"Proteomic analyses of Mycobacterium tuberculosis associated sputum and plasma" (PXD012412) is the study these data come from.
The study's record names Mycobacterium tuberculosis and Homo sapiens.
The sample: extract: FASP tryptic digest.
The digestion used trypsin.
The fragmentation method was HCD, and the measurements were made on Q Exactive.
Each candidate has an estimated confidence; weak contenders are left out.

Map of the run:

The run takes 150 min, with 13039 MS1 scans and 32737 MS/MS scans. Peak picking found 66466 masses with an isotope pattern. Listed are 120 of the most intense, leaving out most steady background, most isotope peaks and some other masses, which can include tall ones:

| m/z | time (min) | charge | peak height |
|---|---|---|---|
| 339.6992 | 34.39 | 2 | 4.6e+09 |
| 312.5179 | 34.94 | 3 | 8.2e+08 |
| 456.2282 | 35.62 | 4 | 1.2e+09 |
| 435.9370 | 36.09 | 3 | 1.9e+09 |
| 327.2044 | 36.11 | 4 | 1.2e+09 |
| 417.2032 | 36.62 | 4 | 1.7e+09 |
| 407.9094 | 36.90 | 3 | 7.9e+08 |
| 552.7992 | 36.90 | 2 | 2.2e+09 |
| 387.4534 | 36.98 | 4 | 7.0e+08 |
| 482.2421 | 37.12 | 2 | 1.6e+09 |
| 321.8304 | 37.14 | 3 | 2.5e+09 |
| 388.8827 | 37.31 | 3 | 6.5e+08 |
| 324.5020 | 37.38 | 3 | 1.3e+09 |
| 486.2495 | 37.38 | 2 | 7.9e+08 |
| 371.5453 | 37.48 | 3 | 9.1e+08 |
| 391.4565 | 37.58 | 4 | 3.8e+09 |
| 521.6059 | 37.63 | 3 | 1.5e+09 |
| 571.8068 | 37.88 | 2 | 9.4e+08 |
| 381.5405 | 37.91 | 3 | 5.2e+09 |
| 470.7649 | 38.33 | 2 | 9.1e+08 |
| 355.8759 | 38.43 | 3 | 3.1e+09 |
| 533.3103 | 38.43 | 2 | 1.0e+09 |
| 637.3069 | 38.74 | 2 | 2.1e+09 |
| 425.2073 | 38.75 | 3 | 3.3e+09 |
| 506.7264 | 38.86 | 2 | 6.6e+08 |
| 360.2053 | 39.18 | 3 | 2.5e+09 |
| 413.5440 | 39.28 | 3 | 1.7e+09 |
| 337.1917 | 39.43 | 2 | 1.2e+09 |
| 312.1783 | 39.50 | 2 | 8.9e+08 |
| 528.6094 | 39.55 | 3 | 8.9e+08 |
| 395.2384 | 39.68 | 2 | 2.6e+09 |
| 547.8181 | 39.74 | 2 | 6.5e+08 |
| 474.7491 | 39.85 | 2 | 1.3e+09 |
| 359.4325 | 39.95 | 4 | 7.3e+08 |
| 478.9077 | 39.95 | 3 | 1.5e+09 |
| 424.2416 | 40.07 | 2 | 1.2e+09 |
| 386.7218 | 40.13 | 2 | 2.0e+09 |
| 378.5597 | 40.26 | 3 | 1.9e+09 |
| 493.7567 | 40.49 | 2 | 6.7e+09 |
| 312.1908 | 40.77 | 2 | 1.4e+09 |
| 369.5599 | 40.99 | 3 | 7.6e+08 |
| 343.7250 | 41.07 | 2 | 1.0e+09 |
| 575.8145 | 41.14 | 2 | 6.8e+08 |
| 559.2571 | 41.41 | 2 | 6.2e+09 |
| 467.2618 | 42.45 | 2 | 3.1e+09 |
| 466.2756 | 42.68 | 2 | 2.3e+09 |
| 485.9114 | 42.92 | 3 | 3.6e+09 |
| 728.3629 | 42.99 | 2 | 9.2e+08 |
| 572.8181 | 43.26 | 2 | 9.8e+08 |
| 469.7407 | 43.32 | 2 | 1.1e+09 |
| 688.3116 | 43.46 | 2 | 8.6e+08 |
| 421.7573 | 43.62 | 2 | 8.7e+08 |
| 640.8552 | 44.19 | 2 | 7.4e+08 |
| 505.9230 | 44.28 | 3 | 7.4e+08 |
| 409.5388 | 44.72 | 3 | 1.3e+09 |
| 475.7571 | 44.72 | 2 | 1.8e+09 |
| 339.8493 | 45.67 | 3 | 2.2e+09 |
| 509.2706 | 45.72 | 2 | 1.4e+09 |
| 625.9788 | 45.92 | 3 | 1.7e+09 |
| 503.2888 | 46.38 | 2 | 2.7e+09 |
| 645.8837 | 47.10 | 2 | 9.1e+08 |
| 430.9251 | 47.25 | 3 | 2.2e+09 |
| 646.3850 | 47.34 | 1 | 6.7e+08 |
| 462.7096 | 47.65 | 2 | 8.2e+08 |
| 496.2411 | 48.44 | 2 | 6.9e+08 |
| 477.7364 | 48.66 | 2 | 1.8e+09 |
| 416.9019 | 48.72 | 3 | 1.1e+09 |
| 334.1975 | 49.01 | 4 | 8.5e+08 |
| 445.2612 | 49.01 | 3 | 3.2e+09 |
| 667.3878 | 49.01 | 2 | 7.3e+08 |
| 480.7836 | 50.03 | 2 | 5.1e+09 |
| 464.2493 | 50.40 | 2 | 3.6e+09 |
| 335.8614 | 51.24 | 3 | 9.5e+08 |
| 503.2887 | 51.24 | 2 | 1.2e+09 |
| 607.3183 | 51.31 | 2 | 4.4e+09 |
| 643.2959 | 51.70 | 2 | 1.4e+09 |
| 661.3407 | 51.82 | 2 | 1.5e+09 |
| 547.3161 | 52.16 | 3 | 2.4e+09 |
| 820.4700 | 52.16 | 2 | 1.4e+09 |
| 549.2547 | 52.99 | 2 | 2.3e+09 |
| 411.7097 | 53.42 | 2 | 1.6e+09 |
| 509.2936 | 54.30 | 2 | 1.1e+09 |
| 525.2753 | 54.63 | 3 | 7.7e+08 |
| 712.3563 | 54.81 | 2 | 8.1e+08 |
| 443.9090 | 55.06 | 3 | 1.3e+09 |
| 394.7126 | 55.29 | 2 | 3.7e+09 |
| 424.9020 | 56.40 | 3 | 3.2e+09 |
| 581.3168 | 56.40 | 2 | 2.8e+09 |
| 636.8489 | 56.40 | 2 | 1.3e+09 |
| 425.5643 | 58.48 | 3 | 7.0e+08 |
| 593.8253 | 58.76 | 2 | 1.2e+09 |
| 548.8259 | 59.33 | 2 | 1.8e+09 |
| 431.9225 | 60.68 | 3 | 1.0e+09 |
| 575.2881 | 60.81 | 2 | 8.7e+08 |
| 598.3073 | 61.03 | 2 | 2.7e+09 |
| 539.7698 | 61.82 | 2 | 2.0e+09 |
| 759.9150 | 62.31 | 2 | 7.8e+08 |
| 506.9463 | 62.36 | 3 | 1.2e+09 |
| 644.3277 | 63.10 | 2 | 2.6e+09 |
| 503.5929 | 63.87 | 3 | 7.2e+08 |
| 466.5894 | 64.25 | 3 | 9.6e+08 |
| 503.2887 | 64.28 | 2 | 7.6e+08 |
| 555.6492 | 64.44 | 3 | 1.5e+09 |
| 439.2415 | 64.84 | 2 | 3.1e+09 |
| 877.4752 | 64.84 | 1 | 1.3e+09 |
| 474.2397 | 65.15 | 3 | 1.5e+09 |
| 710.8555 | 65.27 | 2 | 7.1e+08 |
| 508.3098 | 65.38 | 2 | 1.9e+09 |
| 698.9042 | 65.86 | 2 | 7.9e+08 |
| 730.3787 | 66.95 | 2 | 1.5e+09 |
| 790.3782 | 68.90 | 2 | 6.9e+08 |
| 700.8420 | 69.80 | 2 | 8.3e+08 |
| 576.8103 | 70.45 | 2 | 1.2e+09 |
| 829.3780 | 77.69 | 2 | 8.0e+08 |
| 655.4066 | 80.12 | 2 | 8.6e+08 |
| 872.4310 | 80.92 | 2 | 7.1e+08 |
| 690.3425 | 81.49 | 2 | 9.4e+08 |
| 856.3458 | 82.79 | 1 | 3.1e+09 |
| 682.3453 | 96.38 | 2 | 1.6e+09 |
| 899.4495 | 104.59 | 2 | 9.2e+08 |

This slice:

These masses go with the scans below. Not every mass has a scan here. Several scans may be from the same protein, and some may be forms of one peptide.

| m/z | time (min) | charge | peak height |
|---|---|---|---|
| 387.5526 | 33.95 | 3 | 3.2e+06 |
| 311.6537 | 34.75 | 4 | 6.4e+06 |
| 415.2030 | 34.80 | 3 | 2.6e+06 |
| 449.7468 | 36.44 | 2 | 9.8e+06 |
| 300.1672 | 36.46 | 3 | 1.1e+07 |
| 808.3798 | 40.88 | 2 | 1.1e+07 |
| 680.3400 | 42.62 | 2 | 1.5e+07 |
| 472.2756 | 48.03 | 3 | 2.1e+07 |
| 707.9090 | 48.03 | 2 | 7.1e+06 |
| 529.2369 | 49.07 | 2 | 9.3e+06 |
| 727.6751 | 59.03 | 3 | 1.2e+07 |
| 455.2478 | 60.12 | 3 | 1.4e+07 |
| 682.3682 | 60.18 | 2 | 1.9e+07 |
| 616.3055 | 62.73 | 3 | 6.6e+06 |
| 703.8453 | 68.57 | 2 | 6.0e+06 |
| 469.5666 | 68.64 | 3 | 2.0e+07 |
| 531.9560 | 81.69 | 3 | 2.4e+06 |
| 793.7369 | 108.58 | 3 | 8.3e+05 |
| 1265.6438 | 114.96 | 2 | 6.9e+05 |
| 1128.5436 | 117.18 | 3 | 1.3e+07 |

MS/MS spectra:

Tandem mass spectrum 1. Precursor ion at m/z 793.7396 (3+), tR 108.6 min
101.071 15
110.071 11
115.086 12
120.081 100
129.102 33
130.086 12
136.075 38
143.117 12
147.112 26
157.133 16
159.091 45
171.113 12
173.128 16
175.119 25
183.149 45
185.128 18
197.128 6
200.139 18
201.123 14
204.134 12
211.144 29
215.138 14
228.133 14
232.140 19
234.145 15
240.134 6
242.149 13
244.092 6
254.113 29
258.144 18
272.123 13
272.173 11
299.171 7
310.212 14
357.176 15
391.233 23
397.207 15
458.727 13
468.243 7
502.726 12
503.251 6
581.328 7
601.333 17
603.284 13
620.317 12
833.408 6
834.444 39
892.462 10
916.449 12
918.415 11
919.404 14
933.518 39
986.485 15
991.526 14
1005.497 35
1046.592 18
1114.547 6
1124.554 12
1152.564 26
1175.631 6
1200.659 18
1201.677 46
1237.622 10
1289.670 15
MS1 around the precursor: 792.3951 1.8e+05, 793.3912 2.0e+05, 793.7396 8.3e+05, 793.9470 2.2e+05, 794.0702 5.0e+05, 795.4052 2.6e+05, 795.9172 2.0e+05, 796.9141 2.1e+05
Sequence: TGREEFLTAFLQNYQLAYSK - 90%
From: IgGFc-binding protein (FCGBP, Q9Y6R7)
Matched peaks:
101.071	imm Q
120.081	imm F
129.102	y1-18
130.086	y1-17
136.075	imm Y
147.112	y1
234.145	y2
397.207	y3
458.727	b8-18^2
468.243	y4
503.251	b9^2
581.328	y5
833.408	b7
916.449	b8-18
986.485	y8
1005.497	b9
1114.547	y9
1152.564	b10

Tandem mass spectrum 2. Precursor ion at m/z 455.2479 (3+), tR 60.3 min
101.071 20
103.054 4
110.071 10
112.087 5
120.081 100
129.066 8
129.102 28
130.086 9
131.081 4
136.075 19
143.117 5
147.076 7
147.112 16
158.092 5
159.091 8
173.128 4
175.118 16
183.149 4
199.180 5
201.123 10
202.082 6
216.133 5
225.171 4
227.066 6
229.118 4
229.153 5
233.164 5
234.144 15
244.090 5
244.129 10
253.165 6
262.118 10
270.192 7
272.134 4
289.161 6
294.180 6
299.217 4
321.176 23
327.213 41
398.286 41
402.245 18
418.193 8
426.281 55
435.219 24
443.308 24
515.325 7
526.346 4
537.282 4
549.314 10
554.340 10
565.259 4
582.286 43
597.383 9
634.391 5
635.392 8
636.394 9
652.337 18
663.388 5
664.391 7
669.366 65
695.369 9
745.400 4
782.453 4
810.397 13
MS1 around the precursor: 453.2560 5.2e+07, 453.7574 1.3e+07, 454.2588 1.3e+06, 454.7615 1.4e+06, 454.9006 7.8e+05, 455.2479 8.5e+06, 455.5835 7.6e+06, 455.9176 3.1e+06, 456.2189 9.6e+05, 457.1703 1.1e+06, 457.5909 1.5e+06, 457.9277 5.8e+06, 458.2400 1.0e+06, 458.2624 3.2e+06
Sequence: RLGVQDLFNSSK - 99%
From: Leukocyte elastase inhibitor (SERPINB1, P30740)
Matched peaks:
101.071	imm Q
112.087	imm R-17
120.081	imm F
129.102	y1-18
130.086	y1-17
147.112	y1
201.123	int(DL-28)
202.082	int(NS)
216.133	y2-18
229.118	int(DL)
234.144	y2
244.090	int(QD)
253.165	b2-17
262.118	int(FN)
270.192	b2
299.217	a3
321.176	y3
327.213	b3
398.286	a4
418.193	y4-17
426.281	b4
435.219	y4
526.346	a5
554.340	b5
565.259	y5-17
582.286	y5
652.337	b6-17
669.366	b6
695.369	y6
782.453	b7
810.397	y7

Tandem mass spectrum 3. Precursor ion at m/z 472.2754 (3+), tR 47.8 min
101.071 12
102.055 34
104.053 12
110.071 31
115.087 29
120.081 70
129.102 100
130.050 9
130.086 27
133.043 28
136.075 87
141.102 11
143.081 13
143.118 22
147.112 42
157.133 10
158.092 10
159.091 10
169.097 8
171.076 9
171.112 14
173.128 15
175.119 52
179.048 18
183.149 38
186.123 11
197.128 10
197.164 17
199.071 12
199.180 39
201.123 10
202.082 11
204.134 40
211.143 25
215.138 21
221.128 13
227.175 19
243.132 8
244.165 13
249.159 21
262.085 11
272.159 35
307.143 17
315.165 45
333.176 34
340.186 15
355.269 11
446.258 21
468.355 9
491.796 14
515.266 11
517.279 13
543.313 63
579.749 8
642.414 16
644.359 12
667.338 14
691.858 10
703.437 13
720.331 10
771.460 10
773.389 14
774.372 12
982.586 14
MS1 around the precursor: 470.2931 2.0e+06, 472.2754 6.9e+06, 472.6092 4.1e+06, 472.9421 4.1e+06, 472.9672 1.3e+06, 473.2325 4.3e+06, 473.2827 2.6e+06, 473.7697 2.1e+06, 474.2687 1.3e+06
Sequence: KLLLSSETPIEGK - 99%
From: Adipocyte plasma membrane-associated protein (APMAP, Q9HDC9)
Matched peaks:
102.055	imm E
129.102	y1-18
130.086	y1-17
147.112	y1
186.123	y2-18
204.134	y2
272.159	y5^2
315.165	y3-18
333.176	y3
340.186	int(PIE)
355.269	b3
446.258	y4
468.355	b4
543.313	y5
642.414	b6
644.359	y6
771.460	b7

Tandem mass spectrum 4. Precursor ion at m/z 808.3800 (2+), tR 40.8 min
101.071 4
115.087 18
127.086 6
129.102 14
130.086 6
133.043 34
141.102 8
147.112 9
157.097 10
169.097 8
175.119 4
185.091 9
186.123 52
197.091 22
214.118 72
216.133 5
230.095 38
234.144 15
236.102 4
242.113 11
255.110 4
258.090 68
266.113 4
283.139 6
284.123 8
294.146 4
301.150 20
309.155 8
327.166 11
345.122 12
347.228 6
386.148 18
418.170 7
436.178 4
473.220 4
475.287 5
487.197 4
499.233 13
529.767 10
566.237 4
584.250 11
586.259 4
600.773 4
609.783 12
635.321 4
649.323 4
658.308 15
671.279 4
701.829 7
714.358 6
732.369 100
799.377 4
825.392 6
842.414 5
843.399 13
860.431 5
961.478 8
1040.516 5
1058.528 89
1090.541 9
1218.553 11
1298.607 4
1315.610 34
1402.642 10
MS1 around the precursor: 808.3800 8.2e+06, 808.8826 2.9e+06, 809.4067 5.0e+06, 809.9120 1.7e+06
Sequence: NVSPC[Carbamidomethyl]PTQPC[Carbamidomethyl]QLSK - 99%
From: NPC intracellular cholesterol transporter 2 (NPC2, P61916)
Matched peaks:
101.071	imm Q
129.102	y1-18
130.086	y1-17
133.043	imm C(cam)
147.112	y1
157.097	int(SP-28)
185.091	int(SP)
186.123	a2
197.091	b2-17
214.118	b2
216.133	y2-18
230.095	int(PC[Carbamidomethyl]-28)
234.144	y2
258.090	int(PC[Carbamidomethyl])
283.139	b3-18
284.123	b3-17
301.150	b3
309.155	int(PTQ-18)
327.166	int(PTQ)
345.122	int(SPC[Carbamidomethyl])
347.228	y3
386.148	int(QPC[Carbamidomethyl])
475.287	y4
487.197	int(C[Carbamidomethyl]PTQ)
499.233	int(PC[Carbamidomethyl]QL)
529.767	y9^2
584.250	int(PC[Carbamidomethyl]PTQ)
600.773	y10-18^2
609.783	y10^2
635.321	y5
658.308	y11^2
701.829	y12^2
714.358	y6-18
732.369	y6
799.377	prec-18^2
842.414	y7-18
843.399	y7-17
860.431	y7
961.478	y8
1040.516	y9-18
1058.528	y9
1218.553	y10
1315.610	y11
1402.642	y12

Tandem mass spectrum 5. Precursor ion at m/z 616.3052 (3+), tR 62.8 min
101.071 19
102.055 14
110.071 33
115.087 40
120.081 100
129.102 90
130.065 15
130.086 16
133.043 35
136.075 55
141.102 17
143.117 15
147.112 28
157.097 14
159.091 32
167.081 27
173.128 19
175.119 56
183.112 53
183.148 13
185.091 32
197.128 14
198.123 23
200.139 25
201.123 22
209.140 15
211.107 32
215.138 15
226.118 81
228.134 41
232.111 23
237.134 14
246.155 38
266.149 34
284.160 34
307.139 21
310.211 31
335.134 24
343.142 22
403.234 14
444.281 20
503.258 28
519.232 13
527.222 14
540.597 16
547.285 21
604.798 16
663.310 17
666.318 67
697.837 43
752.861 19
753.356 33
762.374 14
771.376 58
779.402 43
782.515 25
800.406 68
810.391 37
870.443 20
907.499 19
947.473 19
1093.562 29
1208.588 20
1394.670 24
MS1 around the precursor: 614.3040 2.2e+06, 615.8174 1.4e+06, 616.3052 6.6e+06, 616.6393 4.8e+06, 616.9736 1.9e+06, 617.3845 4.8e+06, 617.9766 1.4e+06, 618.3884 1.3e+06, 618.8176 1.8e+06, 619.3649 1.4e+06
Sequence: LNPQWDGEKLYQEAR - 99%
From: Lactoperoxidase (LPO, P22079)
Matched peaks:
101.071	imm Q
102.055	imm E
136.075	imm Y
159.091	imm W
175.119	y1
200.139	a2
211.107	b2-17
228.134	b2
246.155	y2
503.258	y4
527.222	int(PQWD)
540.597	y13^3
547.285	y9^2
604.798	y10^2
666.318	y5
697.837	y11^2
752.861	y12-18^2
753.356	y12-17^2
762.374	y6-17
779.402	y6
810.391	y13^2
907.499	y7
1093.562	y9
1208.588	y10
1394.670	y11

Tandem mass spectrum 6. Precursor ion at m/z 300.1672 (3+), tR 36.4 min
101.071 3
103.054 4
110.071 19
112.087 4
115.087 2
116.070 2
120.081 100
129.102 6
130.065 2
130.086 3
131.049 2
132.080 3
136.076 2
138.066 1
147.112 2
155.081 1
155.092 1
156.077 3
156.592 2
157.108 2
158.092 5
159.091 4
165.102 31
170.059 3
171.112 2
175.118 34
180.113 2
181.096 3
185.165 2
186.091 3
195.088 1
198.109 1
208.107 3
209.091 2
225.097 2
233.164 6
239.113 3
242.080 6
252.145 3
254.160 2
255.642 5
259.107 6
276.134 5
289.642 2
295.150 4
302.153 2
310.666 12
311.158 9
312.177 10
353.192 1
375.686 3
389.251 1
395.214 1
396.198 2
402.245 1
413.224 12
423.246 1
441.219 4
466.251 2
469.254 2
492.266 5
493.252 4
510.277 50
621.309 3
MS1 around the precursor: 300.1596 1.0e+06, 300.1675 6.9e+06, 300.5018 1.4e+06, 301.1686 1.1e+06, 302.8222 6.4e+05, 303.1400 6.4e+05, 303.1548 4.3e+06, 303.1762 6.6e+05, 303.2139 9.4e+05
Sequence: LFQPTHR - 99%
From: Lactoperoxidase (LPO, P22079)
Matched peaks:
101.071	imm Q
110.071	imm H
112.087	imm R-17
120.081	imm F
156.592	y2^2
157.108	y1-18
158.092	y1-17
175.118	y1
198.109	y3-18^2
233.164	a2
239.113	int(TH)
255.642	y4^2
276.134	int(FQ)
295.150	y2-17
310.666	y5-18^2
311.158	y5-17^2
312.177	y2
395.214	y3-18
396.198	y3-17
413.224	y3
492.266	y4-18
493.252	y4-17
510.277	y4
621.309	y5-17

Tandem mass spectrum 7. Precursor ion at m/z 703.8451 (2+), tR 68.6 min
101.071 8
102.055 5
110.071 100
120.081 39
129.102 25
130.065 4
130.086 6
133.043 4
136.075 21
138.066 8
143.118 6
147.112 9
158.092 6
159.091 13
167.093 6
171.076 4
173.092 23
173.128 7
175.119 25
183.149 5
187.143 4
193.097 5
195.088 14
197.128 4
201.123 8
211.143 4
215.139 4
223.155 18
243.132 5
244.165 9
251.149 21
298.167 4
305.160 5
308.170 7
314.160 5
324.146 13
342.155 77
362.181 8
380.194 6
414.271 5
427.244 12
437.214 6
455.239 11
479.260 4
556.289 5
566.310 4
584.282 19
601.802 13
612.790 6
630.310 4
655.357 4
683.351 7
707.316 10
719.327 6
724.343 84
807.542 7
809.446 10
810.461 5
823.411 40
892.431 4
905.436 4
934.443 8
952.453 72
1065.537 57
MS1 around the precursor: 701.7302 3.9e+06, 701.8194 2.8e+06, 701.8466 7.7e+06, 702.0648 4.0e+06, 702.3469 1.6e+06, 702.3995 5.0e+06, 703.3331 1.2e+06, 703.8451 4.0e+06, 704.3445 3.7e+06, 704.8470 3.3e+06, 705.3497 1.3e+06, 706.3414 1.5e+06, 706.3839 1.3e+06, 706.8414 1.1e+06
Sequence: FGHLEVPSSMFR - 99%
From: Lactoperoxidase (LPO, P22079)
Matched peaks:
102.055	imm E
110.071	imm H
120.081	imm F
158.092	y1-17
167.093	int(GH-28)
175.119	y1
195.088	int(GH)
197.128	int(VP)
215.139	int(LE-28)
223.155	int(HL-28)
243.132	int(LE)
251.149	int(HL)
305.160	y2-17
308.170	int(GHL)
314.160	a3
324.146	b3-18
342.155	b3
362.181	int(HLE-18)
380.194	int(HLE)
427.244	a4
437.214	int(GHLE)
455.239	b4
479.260	int(HLEV)
556.289	a5
584.282	b5
601.802	y10^2
630.310	y11^2
655.357	a6
683.351	b6
707.316	y6-17
724.343	y6
823.411	y7
934.443	y8-18
952.453	y8
1065.537	y9

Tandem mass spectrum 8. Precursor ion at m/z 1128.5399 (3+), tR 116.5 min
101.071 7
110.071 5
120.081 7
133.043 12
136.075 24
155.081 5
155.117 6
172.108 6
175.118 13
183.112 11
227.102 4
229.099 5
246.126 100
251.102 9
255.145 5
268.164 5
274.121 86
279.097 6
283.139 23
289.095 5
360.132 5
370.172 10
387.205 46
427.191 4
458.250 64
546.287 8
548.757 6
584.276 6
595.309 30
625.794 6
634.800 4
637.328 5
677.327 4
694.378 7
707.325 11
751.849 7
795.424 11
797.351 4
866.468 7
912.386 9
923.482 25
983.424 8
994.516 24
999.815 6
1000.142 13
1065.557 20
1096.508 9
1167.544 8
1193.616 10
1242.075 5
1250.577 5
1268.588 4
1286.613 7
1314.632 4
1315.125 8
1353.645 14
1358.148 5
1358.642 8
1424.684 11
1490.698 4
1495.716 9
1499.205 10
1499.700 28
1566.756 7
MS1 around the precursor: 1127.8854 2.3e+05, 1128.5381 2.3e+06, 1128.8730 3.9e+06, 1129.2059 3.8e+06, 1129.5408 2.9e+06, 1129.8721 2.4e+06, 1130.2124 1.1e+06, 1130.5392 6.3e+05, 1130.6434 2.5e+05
Sequence: C[Carbamidomethyl]LLPGQSGPLC[Carbamidomethyl]DALATYAAAC[Carbamidomethyl]QAAGATVHPWR - 99%
From: IgGFc-binding protein (FCGBP, Q9Y6R7)
Matched peaks:
101.071	imm Q
110.071	imm H
133.043	a1
136.075	imm Y
155.081	int(PG)
175.118	y1
246.126	a2
268.164	int(LPG)
274.121	b2
283.139	int(PGQ)
289.095	int(C[Carbamidomethyl]Q)
360.132	int(AC[Carbamidomethyl]Q)
370.172	int(PGQS)
387.205	b3
427.191	int(PGQSG)
458.250	y3
595.309	y4
677.327	y12^2
694.378	y5
795.424	y6
866.468	y7
923.482	y8
994.516	y9
1065.557	y10
1193.616	y11
1314.632	y25^2
1315.125	y25^2 isotope
1353.645	y12
1358.148	y26^2
1358.642	y26^2 isotope
1424.684	y13
1490.698	y29-17^2
1495.716	y14
1499.205	y29^2
1499.700	y29^2 isotope
1566.756	y15

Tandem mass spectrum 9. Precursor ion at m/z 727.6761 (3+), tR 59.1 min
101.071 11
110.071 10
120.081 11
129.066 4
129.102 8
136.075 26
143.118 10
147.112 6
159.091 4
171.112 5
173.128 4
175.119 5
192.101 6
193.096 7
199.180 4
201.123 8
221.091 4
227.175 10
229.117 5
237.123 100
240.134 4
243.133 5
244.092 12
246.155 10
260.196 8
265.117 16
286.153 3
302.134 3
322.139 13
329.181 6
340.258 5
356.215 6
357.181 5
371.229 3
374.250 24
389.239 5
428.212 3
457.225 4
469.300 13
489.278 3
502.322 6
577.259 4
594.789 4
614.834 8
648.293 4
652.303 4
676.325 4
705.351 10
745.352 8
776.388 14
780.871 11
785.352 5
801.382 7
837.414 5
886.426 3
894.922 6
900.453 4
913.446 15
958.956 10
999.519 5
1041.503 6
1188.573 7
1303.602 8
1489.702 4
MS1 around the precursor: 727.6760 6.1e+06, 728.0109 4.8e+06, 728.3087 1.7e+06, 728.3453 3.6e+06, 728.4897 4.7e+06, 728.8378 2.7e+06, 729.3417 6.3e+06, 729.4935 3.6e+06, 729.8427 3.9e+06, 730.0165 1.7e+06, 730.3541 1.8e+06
Sequence: TYGADLASVDFQHASEDARK - 99%
From: Leukocyte elastase inhibitor (SERPINB1, P30740)
Matched peaks:
101.071	imm Q
110.071	imm H
120.081	imm F
129.066	int(GA)
129.102	y1-18
136.075	imm Y
147.112	y1
193.096	int(YG-28)
201.123	int(DL-28)
221.091	int(YG)
229.117	int(DL)
237.123	a2
244.092	int(GAD)
265.117	b2
302.134	int(SVD)
322.139	b3
371.229	int(LASV)
374.250	y3
457.225	y8^2
489.278	y4
594.789	y10^2
652.303	y11^2
705.351	y6
745.352	y13^2
776.388	y7
780.871	y14^2
837.414	y15^2
894.922	y16^2
913.446	y8
958.956	y18^2
1041.503	y9
1188.573	y10
1303.602	y11
1489.702	y13

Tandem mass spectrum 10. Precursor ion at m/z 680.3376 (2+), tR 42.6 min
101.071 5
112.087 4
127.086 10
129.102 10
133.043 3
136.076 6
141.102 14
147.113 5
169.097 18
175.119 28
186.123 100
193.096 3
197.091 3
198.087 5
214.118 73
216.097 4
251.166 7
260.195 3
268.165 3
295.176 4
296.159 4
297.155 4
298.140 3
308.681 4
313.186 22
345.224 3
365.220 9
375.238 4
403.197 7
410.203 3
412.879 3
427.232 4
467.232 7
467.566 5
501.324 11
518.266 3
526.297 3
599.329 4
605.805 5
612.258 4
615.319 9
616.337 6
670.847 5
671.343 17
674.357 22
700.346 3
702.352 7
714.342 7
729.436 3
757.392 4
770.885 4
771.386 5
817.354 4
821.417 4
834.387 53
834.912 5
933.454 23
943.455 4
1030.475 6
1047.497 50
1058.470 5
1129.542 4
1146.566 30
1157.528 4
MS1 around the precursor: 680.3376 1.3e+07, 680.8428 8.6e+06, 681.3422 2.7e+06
Sequence: NVVNVC[Carbamidomethyl]GNQSIR - 90%
From: Eosinophil cationic protein (RNASE3, P12724)
Matched peaks:
101.071	imm Q
112.087	imm R-17
133.043	imm C(cam)
175.119	y1
186.123	a2
197.091	b2-17
198.087	int(QS-18)
214.118	b2
216.097	int(QS)
295.176	b3-18
296.159	b3-17
313.186	b3
375.238	y3
410.203	b4-17
427.232	b4
467.232	y8^2
526.297	b5
599.329	y5-18
671.343	prec-18^2
674.357	y6
817.354	y7-17
834.387	y7
933.454	y8
1030.475	y9-17
1047.497	y9
1129.542	y10-17
1146.566	y10

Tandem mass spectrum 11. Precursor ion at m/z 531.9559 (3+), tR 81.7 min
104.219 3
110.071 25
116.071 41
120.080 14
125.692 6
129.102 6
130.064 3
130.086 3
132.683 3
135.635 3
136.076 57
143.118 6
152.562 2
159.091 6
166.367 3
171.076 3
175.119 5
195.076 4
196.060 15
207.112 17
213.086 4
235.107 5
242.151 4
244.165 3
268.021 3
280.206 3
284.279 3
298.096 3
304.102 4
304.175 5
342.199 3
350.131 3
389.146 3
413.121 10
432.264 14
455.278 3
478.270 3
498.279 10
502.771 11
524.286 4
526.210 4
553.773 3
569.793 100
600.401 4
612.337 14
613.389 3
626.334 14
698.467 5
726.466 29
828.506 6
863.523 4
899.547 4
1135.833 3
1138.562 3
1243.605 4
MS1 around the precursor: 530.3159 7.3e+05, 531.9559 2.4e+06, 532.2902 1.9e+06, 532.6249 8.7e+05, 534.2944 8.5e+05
Sequence: FRVPLLHC[Carbamidomethyl]DLINP - 99%
From: Eosinophil cationic protein (RNASE3, P12724)
Matched peaks:
110.071	imm H
116.071	y1
120.080	imm F
213.086	y2-17
298.096	int(HC[Carbamidomethyl])
304.175	b2
342.199	int(DLI)
389.146	int(C[Carbamidomethyl]DL)
413.121	int(HC[Carbamidomethyl]D)
432.264	b7^2
569.793	b9^2
626.334	b10^2
698.467	a6
726.466	b6
863.523	b7

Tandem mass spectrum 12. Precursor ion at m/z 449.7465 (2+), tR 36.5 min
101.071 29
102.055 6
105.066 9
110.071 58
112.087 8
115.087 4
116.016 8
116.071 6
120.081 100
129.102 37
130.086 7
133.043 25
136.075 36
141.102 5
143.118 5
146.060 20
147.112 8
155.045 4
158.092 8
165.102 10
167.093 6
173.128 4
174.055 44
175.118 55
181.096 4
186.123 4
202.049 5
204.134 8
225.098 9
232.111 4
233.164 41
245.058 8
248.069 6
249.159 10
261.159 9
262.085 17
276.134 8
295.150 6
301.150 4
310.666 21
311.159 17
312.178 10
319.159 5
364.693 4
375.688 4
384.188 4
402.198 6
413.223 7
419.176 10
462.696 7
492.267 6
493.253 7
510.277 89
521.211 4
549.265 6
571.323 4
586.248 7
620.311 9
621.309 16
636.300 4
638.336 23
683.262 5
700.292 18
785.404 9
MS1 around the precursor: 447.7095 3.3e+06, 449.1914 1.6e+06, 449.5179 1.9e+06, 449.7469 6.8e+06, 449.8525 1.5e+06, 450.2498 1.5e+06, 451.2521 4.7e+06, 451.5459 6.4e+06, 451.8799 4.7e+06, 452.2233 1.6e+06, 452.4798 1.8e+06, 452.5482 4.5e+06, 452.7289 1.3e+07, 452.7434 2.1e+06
The same neutral mass as scan 6, in a different charge state and at about the same time. Shared peaks include that scan's y1, y2, y3 and y4.
Sequence: LFQPTHR - 99%
From: Lactoperoxidase (LPO, P22079)
Matched peaks:
101.071	imm Q
110.071	imm H
112.087	imm R-17
120.081	imm F
158.092	y1-17
175.118	y1
233.164	a2
261.159	b2
276.134	int(FQ)
295.150	y2-17
310.666	y5-18^2
311.159	y5-17^2
312.178	y2
413.223	y3
492.267	y4-18
493.253	y4-17
510.277	y4
621.309	y5-17
638.336	y5
785.404	y6

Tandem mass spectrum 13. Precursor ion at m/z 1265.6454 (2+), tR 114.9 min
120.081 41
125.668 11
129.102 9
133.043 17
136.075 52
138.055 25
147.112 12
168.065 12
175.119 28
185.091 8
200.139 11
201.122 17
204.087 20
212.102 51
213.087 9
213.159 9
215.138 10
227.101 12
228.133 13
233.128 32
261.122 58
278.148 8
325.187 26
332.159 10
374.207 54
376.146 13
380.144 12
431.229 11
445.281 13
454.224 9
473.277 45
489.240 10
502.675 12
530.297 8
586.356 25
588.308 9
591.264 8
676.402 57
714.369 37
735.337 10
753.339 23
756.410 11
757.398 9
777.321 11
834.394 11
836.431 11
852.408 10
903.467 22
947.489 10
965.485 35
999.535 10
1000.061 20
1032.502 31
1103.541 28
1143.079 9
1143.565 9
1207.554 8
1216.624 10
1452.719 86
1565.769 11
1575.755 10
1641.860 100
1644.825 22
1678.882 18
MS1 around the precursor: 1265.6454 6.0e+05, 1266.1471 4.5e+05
Sequence: TYDPYLVLIPDVAAYC[Carbamidomethyl]PAYVVK - 90%
From: IgGFc-binding protein (FCGBP, Q9Y6R7)
Matched peaks:
129.102	y1-18
133.043	imm C(cam)
136.075	imm Y
147.112	y1
332.159	int(PAY)
374.207	int(PYL)
376.146	int(YDP)
380.144	b3
431.229	int(PAYV)
473.277	int(PYLV)
530.297	int(PAYVV)
586.356	int(PYLVL)
676.402	y6
735.337	b6-18
753.339	b6
834.394	b7-18
836.431	y7
852.408	b7
947.489	b8-18
965.485	b8
1452.719	y13
1678.882	y15

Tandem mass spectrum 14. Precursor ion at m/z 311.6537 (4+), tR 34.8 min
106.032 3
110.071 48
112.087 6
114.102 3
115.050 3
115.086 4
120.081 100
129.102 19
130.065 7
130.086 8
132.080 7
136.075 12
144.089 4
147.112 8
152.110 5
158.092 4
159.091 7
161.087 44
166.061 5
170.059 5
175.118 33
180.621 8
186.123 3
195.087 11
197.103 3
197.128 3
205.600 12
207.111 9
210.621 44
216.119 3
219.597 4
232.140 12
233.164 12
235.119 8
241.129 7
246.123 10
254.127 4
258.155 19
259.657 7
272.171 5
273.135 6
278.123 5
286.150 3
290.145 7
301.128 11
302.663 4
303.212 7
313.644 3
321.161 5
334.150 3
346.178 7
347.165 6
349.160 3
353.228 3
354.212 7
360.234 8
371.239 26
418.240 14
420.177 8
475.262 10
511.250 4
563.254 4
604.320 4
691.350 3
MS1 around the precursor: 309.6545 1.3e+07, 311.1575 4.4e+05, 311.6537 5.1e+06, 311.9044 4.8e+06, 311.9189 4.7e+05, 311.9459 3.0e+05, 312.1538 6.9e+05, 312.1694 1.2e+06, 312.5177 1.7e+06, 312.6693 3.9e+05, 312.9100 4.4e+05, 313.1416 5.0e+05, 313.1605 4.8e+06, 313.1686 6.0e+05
Sequence: PHYHSFDGRK - 95%
From: IgGFc-binding protein (FCGBP, Q9Y6R7)
Matched peaks:
110.071	imm H
112.087	imm R-17
120.081	imm F
129.102	y1-18
130.086	y1-17
136.075	imm Y
147.112	y1
152.110	y2^2
159.091	y4^3
180.621	y3^2
235.119	b2
302.663	y5-18^2
303.212	y2
346.178	y6-18^2
360.234	y3
475.262	y4
604.320	y5-18
691.350	y6-18

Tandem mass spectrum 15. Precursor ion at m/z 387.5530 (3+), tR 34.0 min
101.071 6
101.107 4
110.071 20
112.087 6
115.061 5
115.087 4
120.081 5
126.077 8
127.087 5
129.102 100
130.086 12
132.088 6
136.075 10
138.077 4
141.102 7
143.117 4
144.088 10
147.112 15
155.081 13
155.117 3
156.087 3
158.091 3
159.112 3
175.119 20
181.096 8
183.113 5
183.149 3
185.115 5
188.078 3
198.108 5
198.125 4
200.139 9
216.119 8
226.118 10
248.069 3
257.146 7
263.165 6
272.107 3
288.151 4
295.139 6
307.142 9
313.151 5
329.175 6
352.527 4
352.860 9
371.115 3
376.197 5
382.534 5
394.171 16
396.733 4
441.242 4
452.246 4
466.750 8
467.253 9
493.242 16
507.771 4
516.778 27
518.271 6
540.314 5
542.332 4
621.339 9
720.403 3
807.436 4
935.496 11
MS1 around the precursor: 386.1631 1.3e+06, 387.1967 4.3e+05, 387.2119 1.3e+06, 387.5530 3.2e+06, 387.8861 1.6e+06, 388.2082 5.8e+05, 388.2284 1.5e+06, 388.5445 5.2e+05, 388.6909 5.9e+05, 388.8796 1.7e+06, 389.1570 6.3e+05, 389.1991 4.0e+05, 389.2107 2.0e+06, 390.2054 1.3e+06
Sequence: KPGASVKVSC[Carbamidomethyl]K - 99%
From: Immunoglobulin heavy variable 1-3 (IGHV1-3, A0A0C4DH29) (or a close relative)
Matched peaks:
101.107	a1
129.102	y1-18
130.086	y1-17
147.112	y1
226.118	int(PGA)
307.142	y2
313.151	int(PGAS)
394.171	y3
441.242	b5
493.242	y4
507.771	b10^2
516.778	y10^2
540.314	b6
621.339	y5
720.403	y6
807.436	y7
935.496	y9

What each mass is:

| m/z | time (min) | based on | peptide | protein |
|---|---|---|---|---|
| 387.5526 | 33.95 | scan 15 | KPGASVKVSC[Carbamidomethyl]K | IGHV1-3 (or a close relative) |
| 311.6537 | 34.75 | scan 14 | PHYHSFDGRK | FCGBP |
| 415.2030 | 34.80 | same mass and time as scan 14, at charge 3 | PHYHSFDGRK | FCGBP |
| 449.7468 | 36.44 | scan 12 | LFQPTHR | LPO |
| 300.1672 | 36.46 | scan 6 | LFQPTHR | LPO |
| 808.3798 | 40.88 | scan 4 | NVSPC[Carbamidomethyl]PTQPC[Carbamidomethyl]QLSK | NPC2 |
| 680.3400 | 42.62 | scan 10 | NVVNVC[Carbamidomethyl]GNQSIR | RNASE3 |
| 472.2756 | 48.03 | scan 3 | KLLLSSETPIEGK | APMAP |
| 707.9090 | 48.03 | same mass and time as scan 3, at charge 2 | KLLLSSETPIEGK | APMAP |
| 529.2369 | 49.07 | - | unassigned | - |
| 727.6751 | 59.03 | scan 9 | TYGADLASVDFQHASEDARK | SERPINB1 |
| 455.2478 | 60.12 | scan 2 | RLGVQDLFNSSK | SERPINB1 |
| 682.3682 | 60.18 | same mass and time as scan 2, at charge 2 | RLGVQDLFNSSK | SERPINB1 |
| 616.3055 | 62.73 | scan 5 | LNPQWDGEKLYQEAR | LPO |
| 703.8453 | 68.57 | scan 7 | FGHLEVPSSMFR | LPO |
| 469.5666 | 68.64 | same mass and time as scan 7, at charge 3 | FGHLEVPSSMFR | LPO |
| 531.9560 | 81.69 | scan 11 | FRVPLLHC[Carbamidomethyl]DLINP | RNASE3 |
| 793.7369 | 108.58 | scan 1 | TGREEFLTAFLQNYQLAYSK | FCGBP |
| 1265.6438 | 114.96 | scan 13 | TYDPYLVLIPDVAAYC[Carbamidomethyl]PAYVVK | FCGBP |
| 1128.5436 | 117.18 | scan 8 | C[Carbamidomethyl]LLPGQSGPLC[Carbamidomethyl]DALATYAAAC[Carbamidomethyl]QAAGATVHPWR | FCGBP |

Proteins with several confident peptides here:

- Scans 1, 8, 13 and 14: 4 peptides of IgGFc-binding protein (FCGBP, Q9Y6R7). These scans cover residues 31-50, 328-349, 1096-1127 and 1679-1688 of its 5405 residues.
- Scans 2 and 9: 2 peptides of Leukocyte elastase inhibitor (SERPINB1, P30740). These scans cover residues 111-130 and 290-301 of its 379 residues.
- Scans 5, 6, 7 and 12: 3 peptides of Lactoperoxidase (LPO, P22079). These scans cover residues 400-414, 466-477 and 538-544 of its 712 residues.
- Scans 10 and 11: 2 peptides of Eosinophil cationic protein (RNASE3, P12724). These scans cover residues 77-88 and 103-115 of its 160 residues.